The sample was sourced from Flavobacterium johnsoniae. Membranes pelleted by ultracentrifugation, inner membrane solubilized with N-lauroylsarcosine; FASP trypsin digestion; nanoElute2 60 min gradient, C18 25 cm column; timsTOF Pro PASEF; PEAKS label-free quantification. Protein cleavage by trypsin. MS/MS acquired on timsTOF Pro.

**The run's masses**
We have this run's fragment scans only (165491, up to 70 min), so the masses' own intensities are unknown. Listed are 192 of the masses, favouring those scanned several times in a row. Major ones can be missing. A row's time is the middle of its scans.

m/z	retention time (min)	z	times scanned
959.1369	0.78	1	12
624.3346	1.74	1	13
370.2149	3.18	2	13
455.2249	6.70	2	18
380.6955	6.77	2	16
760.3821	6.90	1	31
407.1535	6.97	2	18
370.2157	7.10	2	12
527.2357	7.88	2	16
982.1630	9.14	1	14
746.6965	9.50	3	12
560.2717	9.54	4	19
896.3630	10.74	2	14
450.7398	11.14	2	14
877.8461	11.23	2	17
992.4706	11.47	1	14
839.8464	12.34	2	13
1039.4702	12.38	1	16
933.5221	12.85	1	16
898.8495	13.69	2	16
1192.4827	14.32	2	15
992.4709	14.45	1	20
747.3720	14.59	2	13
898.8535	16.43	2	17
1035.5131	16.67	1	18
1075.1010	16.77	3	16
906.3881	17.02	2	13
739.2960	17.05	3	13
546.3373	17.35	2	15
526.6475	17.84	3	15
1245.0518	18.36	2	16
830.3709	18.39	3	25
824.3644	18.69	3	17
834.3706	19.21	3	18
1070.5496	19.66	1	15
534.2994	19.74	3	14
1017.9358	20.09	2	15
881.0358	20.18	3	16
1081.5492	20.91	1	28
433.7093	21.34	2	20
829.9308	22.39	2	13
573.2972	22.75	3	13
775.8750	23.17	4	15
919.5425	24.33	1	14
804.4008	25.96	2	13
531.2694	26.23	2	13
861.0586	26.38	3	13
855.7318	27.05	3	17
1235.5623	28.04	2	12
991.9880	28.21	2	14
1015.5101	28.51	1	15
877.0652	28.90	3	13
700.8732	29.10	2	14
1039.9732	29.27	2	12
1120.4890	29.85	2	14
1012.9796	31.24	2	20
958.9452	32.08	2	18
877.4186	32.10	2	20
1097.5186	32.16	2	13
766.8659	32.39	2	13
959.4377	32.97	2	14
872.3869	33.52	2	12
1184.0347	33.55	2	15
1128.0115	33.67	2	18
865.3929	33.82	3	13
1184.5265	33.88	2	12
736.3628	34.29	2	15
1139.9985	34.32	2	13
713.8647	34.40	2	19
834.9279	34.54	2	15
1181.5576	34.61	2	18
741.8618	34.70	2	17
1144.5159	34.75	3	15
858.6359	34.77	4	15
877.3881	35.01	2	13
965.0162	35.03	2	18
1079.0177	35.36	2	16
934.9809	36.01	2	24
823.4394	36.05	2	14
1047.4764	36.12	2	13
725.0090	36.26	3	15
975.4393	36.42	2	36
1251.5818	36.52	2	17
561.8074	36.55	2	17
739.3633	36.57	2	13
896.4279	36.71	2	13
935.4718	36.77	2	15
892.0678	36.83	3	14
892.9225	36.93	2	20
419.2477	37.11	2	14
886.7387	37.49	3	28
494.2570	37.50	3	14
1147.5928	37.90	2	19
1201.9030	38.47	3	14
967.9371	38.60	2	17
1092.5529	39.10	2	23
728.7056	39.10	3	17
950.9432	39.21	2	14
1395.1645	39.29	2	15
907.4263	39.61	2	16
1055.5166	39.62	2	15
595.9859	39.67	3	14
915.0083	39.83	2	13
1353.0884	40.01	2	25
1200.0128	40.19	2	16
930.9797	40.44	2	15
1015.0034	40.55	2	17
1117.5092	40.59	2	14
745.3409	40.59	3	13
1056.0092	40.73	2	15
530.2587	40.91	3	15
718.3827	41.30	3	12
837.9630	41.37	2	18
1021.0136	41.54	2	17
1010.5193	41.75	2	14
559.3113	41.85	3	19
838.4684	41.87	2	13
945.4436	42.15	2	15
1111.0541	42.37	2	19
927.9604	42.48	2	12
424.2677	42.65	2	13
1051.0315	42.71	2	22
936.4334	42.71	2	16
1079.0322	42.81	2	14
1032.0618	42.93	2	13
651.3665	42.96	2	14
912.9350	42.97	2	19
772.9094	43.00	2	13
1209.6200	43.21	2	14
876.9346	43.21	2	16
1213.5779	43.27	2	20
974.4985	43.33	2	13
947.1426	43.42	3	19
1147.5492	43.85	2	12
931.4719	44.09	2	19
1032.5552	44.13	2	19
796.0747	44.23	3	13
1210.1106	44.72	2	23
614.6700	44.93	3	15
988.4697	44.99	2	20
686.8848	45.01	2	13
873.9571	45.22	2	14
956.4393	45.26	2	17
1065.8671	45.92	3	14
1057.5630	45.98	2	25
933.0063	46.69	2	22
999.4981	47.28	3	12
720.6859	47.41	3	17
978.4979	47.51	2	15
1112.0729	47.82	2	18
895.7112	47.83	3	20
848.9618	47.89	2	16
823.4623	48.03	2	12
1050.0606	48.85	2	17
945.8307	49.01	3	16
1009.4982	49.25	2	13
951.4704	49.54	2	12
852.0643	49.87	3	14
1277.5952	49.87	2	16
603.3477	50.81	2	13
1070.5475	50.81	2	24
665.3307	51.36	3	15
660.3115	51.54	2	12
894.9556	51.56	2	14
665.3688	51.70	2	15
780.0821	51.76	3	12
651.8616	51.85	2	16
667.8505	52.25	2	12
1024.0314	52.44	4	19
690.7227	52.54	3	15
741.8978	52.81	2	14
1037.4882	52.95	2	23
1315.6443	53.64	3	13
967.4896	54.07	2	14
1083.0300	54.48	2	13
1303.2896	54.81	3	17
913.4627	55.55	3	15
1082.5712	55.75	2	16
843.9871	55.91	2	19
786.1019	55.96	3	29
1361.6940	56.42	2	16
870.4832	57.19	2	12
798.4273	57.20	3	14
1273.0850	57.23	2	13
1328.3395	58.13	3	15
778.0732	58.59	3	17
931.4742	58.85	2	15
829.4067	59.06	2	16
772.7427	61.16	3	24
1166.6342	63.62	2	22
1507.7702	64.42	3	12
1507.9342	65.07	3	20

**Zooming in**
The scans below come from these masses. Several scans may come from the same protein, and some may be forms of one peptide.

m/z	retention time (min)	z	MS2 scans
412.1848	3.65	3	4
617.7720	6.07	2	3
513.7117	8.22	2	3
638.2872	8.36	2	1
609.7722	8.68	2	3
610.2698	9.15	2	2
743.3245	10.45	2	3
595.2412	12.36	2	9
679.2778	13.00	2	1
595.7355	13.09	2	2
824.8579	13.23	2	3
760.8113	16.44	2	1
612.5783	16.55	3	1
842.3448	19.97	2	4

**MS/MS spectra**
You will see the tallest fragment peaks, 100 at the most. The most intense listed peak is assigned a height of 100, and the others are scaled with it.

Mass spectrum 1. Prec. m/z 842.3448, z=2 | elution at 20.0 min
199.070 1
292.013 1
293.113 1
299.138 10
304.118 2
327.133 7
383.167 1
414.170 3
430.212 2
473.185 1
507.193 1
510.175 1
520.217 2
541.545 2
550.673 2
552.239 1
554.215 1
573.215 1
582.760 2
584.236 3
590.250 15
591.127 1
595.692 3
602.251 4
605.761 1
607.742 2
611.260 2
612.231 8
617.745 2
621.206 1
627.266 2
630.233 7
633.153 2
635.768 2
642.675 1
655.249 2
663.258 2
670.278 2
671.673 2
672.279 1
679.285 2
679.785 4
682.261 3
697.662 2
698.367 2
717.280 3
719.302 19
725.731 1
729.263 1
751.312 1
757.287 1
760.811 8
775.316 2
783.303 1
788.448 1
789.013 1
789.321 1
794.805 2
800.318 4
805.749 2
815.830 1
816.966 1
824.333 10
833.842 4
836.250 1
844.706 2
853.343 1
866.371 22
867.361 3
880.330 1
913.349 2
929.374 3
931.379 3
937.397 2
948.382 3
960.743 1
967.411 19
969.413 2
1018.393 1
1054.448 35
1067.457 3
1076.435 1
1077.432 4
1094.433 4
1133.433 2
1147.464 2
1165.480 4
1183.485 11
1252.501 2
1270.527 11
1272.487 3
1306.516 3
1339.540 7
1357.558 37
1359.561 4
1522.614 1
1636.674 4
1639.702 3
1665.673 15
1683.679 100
What each peak is:
590.250: y(5)
719.302: y(6)
866.371: y(7)
967.411: y(8)
1054.448: y(9)
1183.485: y(10)
1270.527: y(11)
635.768: y(11)(2+)
1357.558: y(12)
679.285: y(12)(2+)
760.811: y(13)(2+)
327.133: b(2)
414.170: b(3)
630.233: b(5)
717.280: b(6)
1094.433: b(9)
573.215: y(5)-NH3
1165.480: y(10)-H2O
1252.501: y(11)-H2O
1339.540: y(12)-H2O
670.278: y(12)-H2O(2+)
612.231: b(5)-H2O
800.318: b(7)-H2O
1076.435: b(9)-H2O
1133.433: b(10)-H2O
299.138: a(2)
602.251: a(5)
833.842: precursor-NH3(2+)
1683.679: precursor
304.118: internal SSE
Suggested sequence: YYSSESTFEGDNER (0.99)
Source protein: 4Fe-4S ferredoxin, iron-sulfur binding domain protein (Fjoh_1635, A5FJF2)

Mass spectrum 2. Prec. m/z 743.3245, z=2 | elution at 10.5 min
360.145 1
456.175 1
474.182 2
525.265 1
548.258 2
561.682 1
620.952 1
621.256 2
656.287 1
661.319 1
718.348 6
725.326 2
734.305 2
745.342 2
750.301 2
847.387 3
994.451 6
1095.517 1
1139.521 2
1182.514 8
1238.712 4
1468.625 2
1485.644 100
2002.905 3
What each peak is:
661.319: y(5)
718.348: y(6)
847.387: y(7)
994.451: y(8)
1095.517: y(9)
548.258: y(9)(2+)
656.287: y(11)(2+)
474.182: b(5)-H2O
621.256: b(6)-H2O
750.301: b(7)-H2O
1485.644: precursor
Suggested sequence: SSESTFEGDNERK (0.99)
Source protein: 4Fe-4S ferredoxin, iron-sulfur binding domain protein (Fjoh_1635, A5FJF2)

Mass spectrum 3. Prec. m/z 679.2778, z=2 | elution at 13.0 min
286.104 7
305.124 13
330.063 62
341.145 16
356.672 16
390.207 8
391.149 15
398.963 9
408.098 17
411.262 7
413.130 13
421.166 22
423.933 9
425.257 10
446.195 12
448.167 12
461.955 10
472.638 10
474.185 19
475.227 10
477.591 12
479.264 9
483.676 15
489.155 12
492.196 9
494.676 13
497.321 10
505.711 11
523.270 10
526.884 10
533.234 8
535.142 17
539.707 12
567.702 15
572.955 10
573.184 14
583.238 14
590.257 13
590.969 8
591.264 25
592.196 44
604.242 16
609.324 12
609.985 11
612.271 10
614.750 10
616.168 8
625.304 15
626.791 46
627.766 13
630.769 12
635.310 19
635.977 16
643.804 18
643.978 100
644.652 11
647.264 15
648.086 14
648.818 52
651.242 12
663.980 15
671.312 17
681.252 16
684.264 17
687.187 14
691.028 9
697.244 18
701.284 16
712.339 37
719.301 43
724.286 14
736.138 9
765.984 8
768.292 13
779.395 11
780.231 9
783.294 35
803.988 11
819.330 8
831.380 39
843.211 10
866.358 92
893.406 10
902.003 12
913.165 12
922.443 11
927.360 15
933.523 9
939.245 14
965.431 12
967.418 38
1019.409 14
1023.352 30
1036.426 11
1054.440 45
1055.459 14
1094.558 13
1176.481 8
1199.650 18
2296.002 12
Against scan 2, the neutral mass is about 128.09 Da lighter. Moved by the same mass: scan 2's y(5) to 533.234 (y(4) here), y(6) to 590.257 (y(5) here), y(7) to 719.301 (y(6) here), y(8) to 866.358 (y(7) here), y(9) to 967.418 (y(8) here).
What each peak is:
533.234: y(4)
590.257: y(5)
719.301: y(6)
866.358: y(7)
967.418: y(8)
1054.440: y(9)
391.149: b(4)
492.196: b(5)
701.284: y(6)-H2O
1036.426: y(9)-H2O
583.238: y(10)-H2O(2+)
286.104: b(3)-H2O
474.185: b(5)-H2O
Suggested sequence: SSESTFEGDNER (0.99)
Source protein: 4Fe-4S ferredoxin, iron-sulfur binding domain protein (Fjoh_1635, A5FJF2)

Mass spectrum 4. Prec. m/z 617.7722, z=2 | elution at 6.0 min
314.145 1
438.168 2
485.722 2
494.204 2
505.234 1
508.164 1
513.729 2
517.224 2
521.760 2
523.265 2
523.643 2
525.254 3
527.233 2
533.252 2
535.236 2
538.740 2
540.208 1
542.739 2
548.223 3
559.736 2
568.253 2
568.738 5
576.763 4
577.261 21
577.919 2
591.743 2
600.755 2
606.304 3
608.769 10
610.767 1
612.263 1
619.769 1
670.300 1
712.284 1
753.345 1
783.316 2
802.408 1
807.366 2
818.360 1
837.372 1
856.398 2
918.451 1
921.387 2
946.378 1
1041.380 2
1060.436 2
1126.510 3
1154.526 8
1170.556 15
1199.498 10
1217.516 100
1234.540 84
What each peak is:
523.265: y(4)
670.300: y(5)
807.366: y(6)
921.387: y(7)
314.145: b(3)
712.284: b(6)
783.316: b(7)
946.378: b(8)
1060.436: b(9)
606.304: y(5)-CH4SO
548.223: b(5)-NH3
608.769: precursor-H2O(2+)
1234.540: precursor
Suggested sequence: QGQNHM[Oxidation]AYNR (0.90)
Source protein: 4Fe-4S ferredoxin, iron-sulfur binding domain protein (Fjoh_1635, A5FJF2)

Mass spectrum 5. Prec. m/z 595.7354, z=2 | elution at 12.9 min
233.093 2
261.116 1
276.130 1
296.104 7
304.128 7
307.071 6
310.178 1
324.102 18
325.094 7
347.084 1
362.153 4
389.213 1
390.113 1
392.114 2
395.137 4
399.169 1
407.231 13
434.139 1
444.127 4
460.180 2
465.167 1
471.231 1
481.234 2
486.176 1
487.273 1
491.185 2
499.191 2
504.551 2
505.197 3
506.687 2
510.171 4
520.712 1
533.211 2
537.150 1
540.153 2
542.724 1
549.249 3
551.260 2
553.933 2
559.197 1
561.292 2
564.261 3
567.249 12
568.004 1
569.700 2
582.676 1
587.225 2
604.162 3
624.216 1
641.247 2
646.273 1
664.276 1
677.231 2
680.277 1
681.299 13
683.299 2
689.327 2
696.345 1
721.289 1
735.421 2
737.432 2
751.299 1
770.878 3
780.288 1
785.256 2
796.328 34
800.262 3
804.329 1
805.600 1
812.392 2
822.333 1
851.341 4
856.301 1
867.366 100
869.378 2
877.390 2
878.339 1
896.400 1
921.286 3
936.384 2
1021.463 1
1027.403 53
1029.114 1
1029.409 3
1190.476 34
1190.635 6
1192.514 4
What each peak is:
310.178: y(2)
407.231: y(3)
567.249: y(4)
681.299: y(5)
796.328: y(6)
867.366: y(7)
1027.403: y(8)
324.102: b(2)
395.137: b(3)
510.171: b(4)
624.216: b(5)
549.249: y(4)-H2O
664.276: y(5)-NH3
296.104: a(2)
587.225: precursor-NH3(2+)
Suggested sequence: YC[Carbamidomethyl]AN[Deamidated]NC[Carbamidomethyl]PYK (0.99)
Source protein: 4Fe-4S ferredoxin, iron-sulfur binding domain protein (Fjoh_1635, A5FJF2)

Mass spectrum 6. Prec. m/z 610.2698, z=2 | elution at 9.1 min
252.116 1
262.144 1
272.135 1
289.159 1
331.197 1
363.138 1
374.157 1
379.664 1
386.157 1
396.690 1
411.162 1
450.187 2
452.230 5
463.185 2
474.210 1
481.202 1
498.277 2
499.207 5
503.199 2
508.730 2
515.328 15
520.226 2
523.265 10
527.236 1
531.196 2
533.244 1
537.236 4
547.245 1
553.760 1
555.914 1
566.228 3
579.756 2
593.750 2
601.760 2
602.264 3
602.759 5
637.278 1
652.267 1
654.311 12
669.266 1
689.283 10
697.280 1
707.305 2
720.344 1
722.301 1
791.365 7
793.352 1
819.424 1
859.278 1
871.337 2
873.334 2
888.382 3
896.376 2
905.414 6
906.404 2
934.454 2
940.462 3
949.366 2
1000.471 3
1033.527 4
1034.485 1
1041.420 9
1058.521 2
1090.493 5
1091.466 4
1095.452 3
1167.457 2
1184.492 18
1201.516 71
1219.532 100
What each peak is:
289.159: y(2)
452.230: y(3)
523.265: y(4)
654.311: y(5)
791.365: y(6)
905.414: y(7)
1090.493: y(9)
566.228: b(5)
697.280: b(6)
272.135: y(2)-NH3
637.278: y(5)-NH3
888.382: y(7)-NH3
508.730: y(8)-NH3(2+)
537.236: y(9)-NH3(2+)
411.162: b(4)-H2O
601.760: precursor-NH3(2+)
1219.532: precursor
602.264: precursor-NH3(2+) iso1
Suggested sequence: Q[Deamidated]GQNHMAYNR (0.60); alternatively QGQ[Deamidated]NHMAYNR (0.20); alternatively QGQNHMAYNR at M+1 (0.15)
Source protein: 4Fe-4S ferredoxin, iron-sulfur binding domain protein (Fjoh_1635, A5FJF2)

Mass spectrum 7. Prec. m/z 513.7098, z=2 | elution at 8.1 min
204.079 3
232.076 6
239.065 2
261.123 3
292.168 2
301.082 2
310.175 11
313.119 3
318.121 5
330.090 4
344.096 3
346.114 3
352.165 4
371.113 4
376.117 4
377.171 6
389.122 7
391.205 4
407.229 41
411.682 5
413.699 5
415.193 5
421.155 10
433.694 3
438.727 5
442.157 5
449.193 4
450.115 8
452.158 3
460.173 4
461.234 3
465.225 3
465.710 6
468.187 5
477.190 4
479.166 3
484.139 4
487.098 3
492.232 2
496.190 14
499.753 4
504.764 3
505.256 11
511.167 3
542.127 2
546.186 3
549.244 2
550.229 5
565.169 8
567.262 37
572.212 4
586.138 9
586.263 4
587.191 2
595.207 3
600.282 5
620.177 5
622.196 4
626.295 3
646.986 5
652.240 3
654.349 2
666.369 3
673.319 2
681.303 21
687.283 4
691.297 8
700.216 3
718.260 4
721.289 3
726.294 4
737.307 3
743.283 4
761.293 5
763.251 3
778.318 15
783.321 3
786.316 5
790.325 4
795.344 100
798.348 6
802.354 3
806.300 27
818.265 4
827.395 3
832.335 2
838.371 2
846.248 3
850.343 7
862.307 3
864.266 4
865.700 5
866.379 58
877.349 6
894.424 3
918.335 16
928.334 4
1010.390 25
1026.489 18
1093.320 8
Compared with scan 5, this peptide measures about 164.05 Da lighter. Shared peaks include scan 5's y(2), y(3), y(4) and y(5). Moved by the same mass: that scan's b(4) to 346.114 (b(3) here).
What each peak is:
310.175: y(2)
407.229: y(3)
567.262: y(4)
681.303: y(5)
795.344: y(6)
866.379: y(7)
433.694: y(7)(2+)
232.076: b(2)
346.114: b(3)
549.244: y(4)-H2O
550.229: y(4)-NH3
778.318: y(6)-NH3
442.157: b(4)-H2O
700.216: b(6)-NH3
862.307: b(7)-H2O
204.079: a(2)
318.121: a(3)
261.123: internal PY
389.122: internal NNC[Carbamidomethyl]
421.155: internal C[Carbamidomethyl]PY
Suggested sequence: C[Carbamidomethyl]ANNC[Carbamidomethyl]PYK (0.99)
Source protein: 4Fe-4S ferredoxin, iron-sulfur binding domain protein (Fjoh_1635, A5FJF2)

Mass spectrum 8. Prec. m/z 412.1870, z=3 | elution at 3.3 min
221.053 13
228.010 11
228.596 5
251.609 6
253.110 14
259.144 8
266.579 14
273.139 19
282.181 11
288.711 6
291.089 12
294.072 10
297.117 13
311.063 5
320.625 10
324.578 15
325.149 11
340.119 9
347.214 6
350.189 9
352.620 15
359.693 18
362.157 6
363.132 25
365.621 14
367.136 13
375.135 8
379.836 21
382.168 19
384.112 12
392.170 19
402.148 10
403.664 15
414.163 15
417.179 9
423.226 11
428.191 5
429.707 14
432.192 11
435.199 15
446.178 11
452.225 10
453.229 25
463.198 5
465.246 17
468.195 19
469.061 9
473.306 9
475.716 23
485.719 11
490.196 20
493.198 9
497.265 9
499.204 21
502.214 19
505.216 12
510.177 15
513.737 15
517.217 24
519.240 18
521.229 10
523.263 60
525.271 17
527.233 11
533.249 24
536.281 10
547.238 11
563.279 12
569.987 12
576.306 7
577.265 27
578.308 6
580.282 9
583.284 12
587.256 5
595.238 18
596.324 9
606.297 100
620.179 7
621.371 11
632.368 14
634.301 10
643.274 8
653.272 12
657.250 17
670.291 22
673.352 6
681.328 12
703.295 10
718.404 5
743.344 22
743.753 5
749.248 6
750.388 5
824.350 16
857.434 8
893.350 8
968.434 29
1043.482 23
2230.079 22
What each peak is:
452.225: y(3)
523.263: y(4)
670.291: y(5)
428.191: b(4)
392.170: b(7)(2+)
435.199: y(3)-NH3
606.297: y(5)-CH4SO
653.272: y(5)-NH3
297.117: b(3)-NH3
547.238: b(5)-H2O
Suggested sequence: QGQNHM[Oxidation]AYNR (0.90)
Source protein: 4Fe-4S ferredoxin, iron-sulfur binding domain protein (Fjoh_1635, A5FJF2)

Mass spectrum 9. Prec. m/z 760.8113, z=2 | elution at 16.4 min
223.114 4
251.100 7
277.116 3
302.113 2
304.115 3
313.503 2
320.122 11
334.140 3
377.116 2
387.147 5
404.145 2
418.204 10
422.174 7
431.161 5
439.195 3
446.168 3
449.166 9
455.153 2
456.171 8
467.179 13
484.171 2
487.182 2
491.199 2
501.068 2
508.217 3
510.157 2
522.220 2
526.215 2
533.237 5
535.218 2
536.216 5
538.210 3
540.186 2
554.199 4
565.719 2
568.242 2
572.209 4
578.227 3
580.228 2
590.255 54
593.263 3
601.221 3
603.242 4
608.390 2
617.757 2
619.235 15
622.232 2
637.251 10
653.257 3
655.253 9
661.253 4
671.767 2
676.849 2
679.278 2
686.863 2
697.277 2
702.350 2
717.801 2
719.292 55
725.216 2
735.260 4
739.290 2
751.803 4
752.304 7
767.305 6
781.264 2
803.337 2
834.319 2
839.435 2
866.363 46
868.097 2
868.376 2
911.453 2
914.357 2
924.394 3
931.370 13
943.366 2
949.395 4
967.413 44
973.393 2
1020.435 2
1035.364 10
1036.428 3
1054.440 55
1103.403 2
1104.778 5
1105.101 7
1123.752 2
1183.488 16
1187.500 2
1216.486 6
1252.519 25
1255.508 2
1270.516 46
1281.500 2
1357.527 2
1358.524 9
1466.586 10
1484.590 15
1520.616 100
Against scan 1, the neutral mass is about 163.07 Da lighter. The peaks in common include that scan's y(5), y(6), y(7), y(8), y(9), y(10), y(11) and y(12)(2+). Moved by the same mass: scan 1's b(3) to 251.100 (b(2) here), b(6) to 554.199 (b(5) here), b(9) to 931.370 (b(8) here).
What each peak is:
418.204: y(3)
533.237: y(4)
590.255: y(5)
719.292: y(6)
866.363: y(7)
967.413: y(8)
1054.440: y(9)
1183.488: y(10)
1270.516: y(11)
1357.527: y(12)
679.278: y(12)(2+)
251.100: b(2)
467.179: b(4)
554.199: b(5)
655.253: b(6)
931.370: b(8)
1103.403: b(10)
949.395: y(8)-H2O
1036.428: y(9)-H2O
1252.519: y(11)-H2O
320.122: b(3)-H2O
449.166: b(4)-H2O
637.251: b(6)-H2O
526.215: a(5)
751.803: precursor-H2O(2+)
752.304: precursor-NH3(2+)
1520.616: precursor
277.116: internal FE
304.115: internal SSE
334.140: internal FEG
Suggested sequence: YSSESTFEGDNER (0.99)
Source protein: 4Fe-4S ferredoxin, iron-sulfur binding domain protein (Fjoh_1635, A5FJF2)

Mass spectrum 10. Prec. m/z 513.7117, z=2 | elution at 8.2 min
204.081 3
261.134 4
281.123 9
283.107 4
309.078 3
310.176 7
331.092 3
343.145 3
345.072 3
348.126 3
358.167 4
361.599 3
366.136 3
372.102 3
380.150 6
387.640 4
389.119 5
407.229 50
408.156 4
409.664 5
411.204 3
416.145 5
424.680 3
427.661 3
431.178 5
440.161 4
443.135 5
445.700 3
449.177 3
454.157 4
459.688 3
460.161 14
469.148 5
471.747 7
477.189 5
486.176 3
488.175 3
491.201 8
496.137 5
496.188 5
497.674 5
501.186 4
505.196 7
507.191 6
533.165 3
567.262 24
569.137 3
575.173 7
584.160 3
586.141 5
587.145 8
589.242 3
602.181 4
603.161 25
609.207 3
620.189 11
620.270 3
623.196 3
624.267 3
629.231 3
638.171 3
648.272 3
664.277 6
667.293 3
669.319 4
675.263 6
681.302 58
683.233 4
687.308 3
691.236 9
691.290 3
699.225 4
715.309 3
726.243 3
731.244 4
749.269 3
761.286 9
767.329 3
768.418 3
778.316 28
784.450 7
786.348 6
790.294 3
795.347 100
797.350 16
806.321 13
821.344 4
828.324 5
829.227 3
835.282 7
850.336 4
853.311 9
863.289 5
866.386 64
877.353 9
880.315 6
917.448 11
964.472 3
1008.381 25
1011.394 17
Same precursor as scan 7 and at about the same time. Shared peaks include scan 7's y(2), y(3), y(4), y(5), y(6) and y(7).
What each peak is:
310.176: y(2)
407.229: y(3)
567.262: y(4)
681.302: y(5)
795.347: y(6)
866.386: y(7)
460.161: b(4)
620.189: b(5)
880.315: b(7)
664.277: y(5)-NH3
778.316: y(6)-NH3
443.135: b(4)-NH3
602.181: b(5)-H2O
603.161: b(5)-NH3
863.289: b(7)-NH3
204.081: a(2)
505.196: precursor-NH3(2+)
486.176: internal NNC[Carbamidomethyl]P
Suggested sequence: C[Carbamidomethyl]ANNC[Carbamidomethyl]PYK (0.99)
Source protein: 4Fe-4S ferredoxin, iron-sulfur binding domain protein (Fjoh_1635, A5FJF2)

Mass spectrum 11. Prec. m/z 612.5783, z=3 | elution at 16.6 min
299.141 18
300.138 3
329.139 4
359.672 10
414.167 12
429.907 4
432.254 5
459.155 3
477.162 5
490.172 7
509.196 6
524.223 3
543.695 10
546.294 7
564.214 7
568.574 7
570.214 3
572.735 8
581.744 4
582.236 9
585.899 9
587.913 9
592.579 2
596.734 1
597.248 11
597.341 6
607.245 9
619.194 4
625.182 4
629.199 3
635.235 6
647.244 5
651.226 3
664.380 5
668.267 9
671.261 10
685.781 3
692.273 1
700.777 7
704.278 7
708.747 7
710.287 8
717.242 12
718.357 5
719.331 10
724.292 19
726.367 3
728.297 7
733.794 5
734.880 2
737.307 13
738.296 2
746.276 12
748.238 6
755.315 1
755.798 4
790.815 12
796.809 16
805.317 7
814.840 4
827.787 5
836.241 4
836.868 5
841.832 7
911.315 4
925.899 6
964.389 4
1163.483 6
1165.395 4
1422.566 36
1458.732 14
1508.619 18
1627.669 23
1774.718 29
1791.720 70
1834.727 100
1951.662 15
What each peak is:
432.254: y(3)
546.294: y(4)
718.357: y(6)
359.672: y(6)(2+)
668.267: y(11)(2+)
1422.566: y(12)
755.315: y(13)(2+)
414.167: b(3)
299.141: a(2)
Suggested sequence: YYSSESTFEGDNERK and an aluminium ion in place of three protons (+23.958 Da), position not fixed by the fragments (0.30); alternatively another sequence or form (0.70)
Source protein: 4Fe-4S ferredoxin, iron-sulfur binding domain protein (Fjoh_1635, A5FJF2), if the peptide is right

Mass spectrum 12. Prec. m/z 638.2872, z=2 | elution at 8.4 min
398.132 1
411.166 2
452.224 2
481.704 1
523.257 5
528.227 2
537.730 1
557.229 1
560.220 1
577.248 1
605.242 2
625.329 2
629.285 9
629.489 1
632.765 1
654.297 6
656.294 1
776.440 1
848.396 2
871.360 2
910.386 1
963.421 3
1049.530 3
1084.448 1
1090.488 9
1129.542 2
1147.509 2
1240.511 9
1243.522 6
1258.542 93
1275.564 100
What each peak is:
452.224: y(3)
523.257: y(4)
654.297: y(5)
848.396: y(6)
1090.488: y(8)
1147.509: y(9)
411.166: b(4)-NH3
605.242: b(5)-NH3
1084.448: b(9)-NH3
629.285: precursor-H2O(2+)
1275.564: precursor
Suggested sequence: QGQNH[Carbamidomethyl]MAYNR (0.40); alternatively another sequence or form (0.60)
Source protein: 4Fe-4S ferredoxin, iron-sulfur binding domain protein (Fjoh_1635, A5FJF2), if the peptide is right

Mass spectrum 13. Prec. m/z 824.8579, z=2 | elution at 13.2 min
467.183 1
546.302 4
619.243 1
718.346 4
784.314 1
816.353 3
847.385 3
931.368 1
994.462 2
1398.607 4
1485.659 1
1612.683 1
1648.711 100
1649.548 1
Compared with scan 9, the neutral mass is about 128.09 Da heavier. Recurring here: that scan's b(4) and b(8). Moved by the same mass: that scan's y(3) to 546.302 (y(4) here), y(5) to 718.346 (y(6) here), y(6) to 847.385 (y(7) here), y(7) to 994.462 (y(8) here), y(11) to 1398.607 (y(12) here).
What each peak is:
546.302: y(4)
718.346: y(6)
847.385: y(7)
994.462: y(8)
1398.607: y(12)
1485.659: y(13)
467.183: b(4)
931.368: b(8)
784.314: b(7)-H2O
816.353: precursor-NH3(2+)
1648.711: precursor
Suggested sequence: YSSESTFEGDNERK (0.99)
Source protein: 4Fe-4S ferredoxin, iron-sulfur binding domain protein (Fjoh_1635, A5FJF2)

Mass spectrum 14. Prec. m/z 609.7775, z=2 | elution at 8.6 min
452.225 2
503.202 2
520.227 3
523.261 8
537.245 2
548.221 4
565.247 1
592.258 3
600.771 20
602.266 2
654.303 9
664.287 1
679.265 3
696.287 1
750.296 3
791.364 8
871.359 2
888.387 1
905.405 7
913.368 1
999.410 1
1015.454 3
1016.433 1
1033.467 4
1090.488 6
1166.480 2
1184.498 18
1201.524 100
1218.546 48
Compared with scan 4, this peptide measures about 15.99 Da lighter. The peaks in common include that scan's y(4). Moved by the same mass: that scan's b(6) to 696.287, y(5) to 654.303, y(6) to 791.364, y(7) to 905.405.
What each peak is:
452.225: y(3)
523.261: y(4)
654.303: y(5)
791.364: y(6)
905.405: y(7)
1033.467: y(8)
1090.488: y(9)
565.247: b(5)
696.287: b(6)
888.387: y(7)-NH3
1016.433: y(8)-NH3
548.221: b(5)-NH3
679.265: b(6)-NH3
750.296: b(7)-NH3
913.368: b(8)-NH3
600.771: precursor-H2O(2+)
1218.546: precursor
Suggested sequence: QGQNHMAYNR (0.99)
Source protein: 4Fe-4S ferredoxin, iron-sulfur binding domain protein (Fjoh_1635, A5FJF2)

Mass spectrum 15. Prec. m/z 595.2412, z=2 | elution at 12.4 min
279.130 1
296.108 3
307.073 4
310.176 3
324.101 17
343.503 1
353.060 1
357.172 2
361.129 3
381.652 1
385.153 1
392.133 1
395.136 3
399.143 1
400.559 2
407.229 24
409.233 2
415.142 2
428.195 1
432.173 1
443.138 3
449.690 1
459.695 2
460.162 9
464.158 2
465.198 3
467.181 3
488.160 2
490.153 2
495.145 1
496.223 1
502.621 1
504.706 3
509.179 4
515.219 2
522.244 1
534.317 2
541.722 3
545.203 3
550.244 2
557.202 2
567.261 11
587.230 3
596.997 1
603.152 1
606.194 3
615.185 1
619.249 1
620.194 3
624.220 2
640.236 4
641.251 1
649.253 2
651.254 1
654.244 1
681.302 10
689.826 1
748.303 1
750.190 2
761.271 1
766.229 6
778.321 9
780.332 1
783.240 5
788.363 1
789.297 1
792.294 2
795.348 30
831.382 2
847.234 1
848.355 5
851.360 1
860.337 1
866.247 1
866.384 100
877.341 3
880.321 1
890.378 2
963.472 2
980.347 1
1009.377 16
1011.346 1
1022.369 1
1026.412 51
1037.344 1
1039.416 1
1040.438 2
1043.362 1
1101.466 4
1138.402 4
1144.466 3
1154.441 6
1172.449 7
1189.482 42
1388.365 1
Relative to scan 5, this peptide measures about 0.99 Da lighter. Shared peaks include scan 5's b(2), b(3), y(2), y(3), y(4) and y(5). Moved by the same mass: that scan's b(4) to 509.179, y(6) to 795.348, y(7) to 866.384, y(8) to 1026.412.
What each peak is:
310.176: y(2)
407.229: y(3)
567.261: y(4)
681.302: y(5)
795.348: y(6)
866.384: y(7)
1026.412: y(8)
324.101: b(2)
395.136: b(3)
509.179: b(4)
783.240: b(6)
880.321: b(7)
1043.362: b(8)
778.321: y(6)-NH3
1009.377: y(8)-NH3
606.194: b(5)-NH3
766.229: b(6)-NH3
296.108: a(2)
1189.482: precursor
460.162: internal C[Carbamidomethyl]ANN
Suggested sequence: YC[Carbamidomethyl]ANNC[Carbamidomethyl]PYK (0.99)
Source protein: 4Fe-4S ferredoxin, iron-sulfur binding domain protein (Fjoh_1635, A5FJF2)

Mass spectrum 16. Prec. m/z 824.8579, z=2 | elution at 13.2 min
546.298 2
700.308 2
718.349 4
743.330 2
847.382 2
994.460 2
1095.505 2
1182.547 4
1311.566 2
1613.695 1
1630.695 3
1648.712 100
The same precursor as scan 13 and at about the same time. Recurring here: scan 13's y(4), y(6), y(7) and y(8).
What each peak is:
546.298: y(4)
718.349: y(6)
847.382: y(7)
994.460: y(8)
1095.505: y(9)
1182.547: y(10)
1311.566: y(11)
743.330: y(13)(2+)
1648.712: precursor
Suggested sequence: YSSESTFEGDNERK (0.99)
Source protein: 4Fe-4S ferredoxin, iron-sulfur binding domain protein (Fjoh_1635, A5FJF2)

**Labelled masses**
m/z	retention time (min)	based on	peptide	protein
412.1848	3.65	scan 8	QGQNHM[Oxidation]AYNR	4Fe-4S ferredoxin, iron-sulfur binding domain protein (A5FJF2)
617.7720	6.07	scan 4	QGQNHM[Oxidation]AYNR	4Fe-4S ferredoxin, iron-sulfur binding domain protein (A5FJF2)
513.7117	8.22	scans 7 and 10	C[Carbamidomethyl]ANNC[Carbamidomethyl]PYK	4Fe-4S ferredoxin, iron-sulfur binding domain protein (A5FJF2)
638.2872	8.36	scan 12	QGQNH[Carbamidomethyl]MAYNR (only a guess)	4Fe-4S ferredoxin, iron-sulfur binding domain protein (A5FJF2), if the peptide is right
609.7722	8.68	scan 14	QGQNHMAYNR	4Fe-4S ferredoxin, iron-sulfur binding domain protein (A5FJF2)
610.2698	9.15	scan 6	Q[Deamidated]GQNHMAYNR (modification uncertain)	4Fe-4S ferredoxin, iron-sulfur binding domain protein (A5FJF2)
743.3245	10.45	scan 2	SSESTFEGDNERK	4Fe-4S ferredoxin, iron-sulfur binding domain protein (A5FJF2)
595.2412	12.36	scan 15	YC[Carbamidomethyl]ANNC[Carbamidomethyl]PYK	4Fe-4S ferredoxin, iron-sulfur binding domain protein (A5FJF2)
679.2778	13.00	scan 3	SSESTFEGDNER	4Fe-4S ferredoxin, iron-sulfur binding domain protein (A5FJF2)
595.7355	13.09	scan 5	YC[Carbamidomethyl]AN[Deamidated]NC[Carbamidomethyl]PYK	4Fe-4S ferredoxin, iron-sulfur binding domain protein (A5FJF2)
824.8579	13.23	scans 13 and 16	YSSESTFEGDNERK	4Fe-4S ferredoxin, iron-sulfur binding domain protein (A5FJF2)
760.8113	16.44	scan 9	YSSESTFEGDNER	4Fe-4S ferredoxin, iron-sulfur binding domain protein (A5FJF2)
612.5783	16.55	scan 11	YYSSESTFEGDNERK plus an aluminium ion in place of three protons (+23.958 Da), site not determined (only a guess)	4Fe-4S ferredoxin, iron-sulfur binding domain protein (A5FJF2), if the peptide is right
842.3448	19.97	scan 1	YYSSESTFEGDNER	4Fe-4S ferredoxin, iron-sulfur binding domain protein (A5FJF2)

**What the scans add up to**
- Scans 1, 2, 3, 4, 5, 6, 7, 8, 9, 10, 13, 14, 15 and 16: 8 peptides of 4Fe-4S ferredoxin, iron-sulfur binding domain protein (Fjoh_1635, A5FJF2). These scans cover residues 801-815, 869-878 and 884-892 of its 1019 residues. Scans 11 and 12 may belong here too.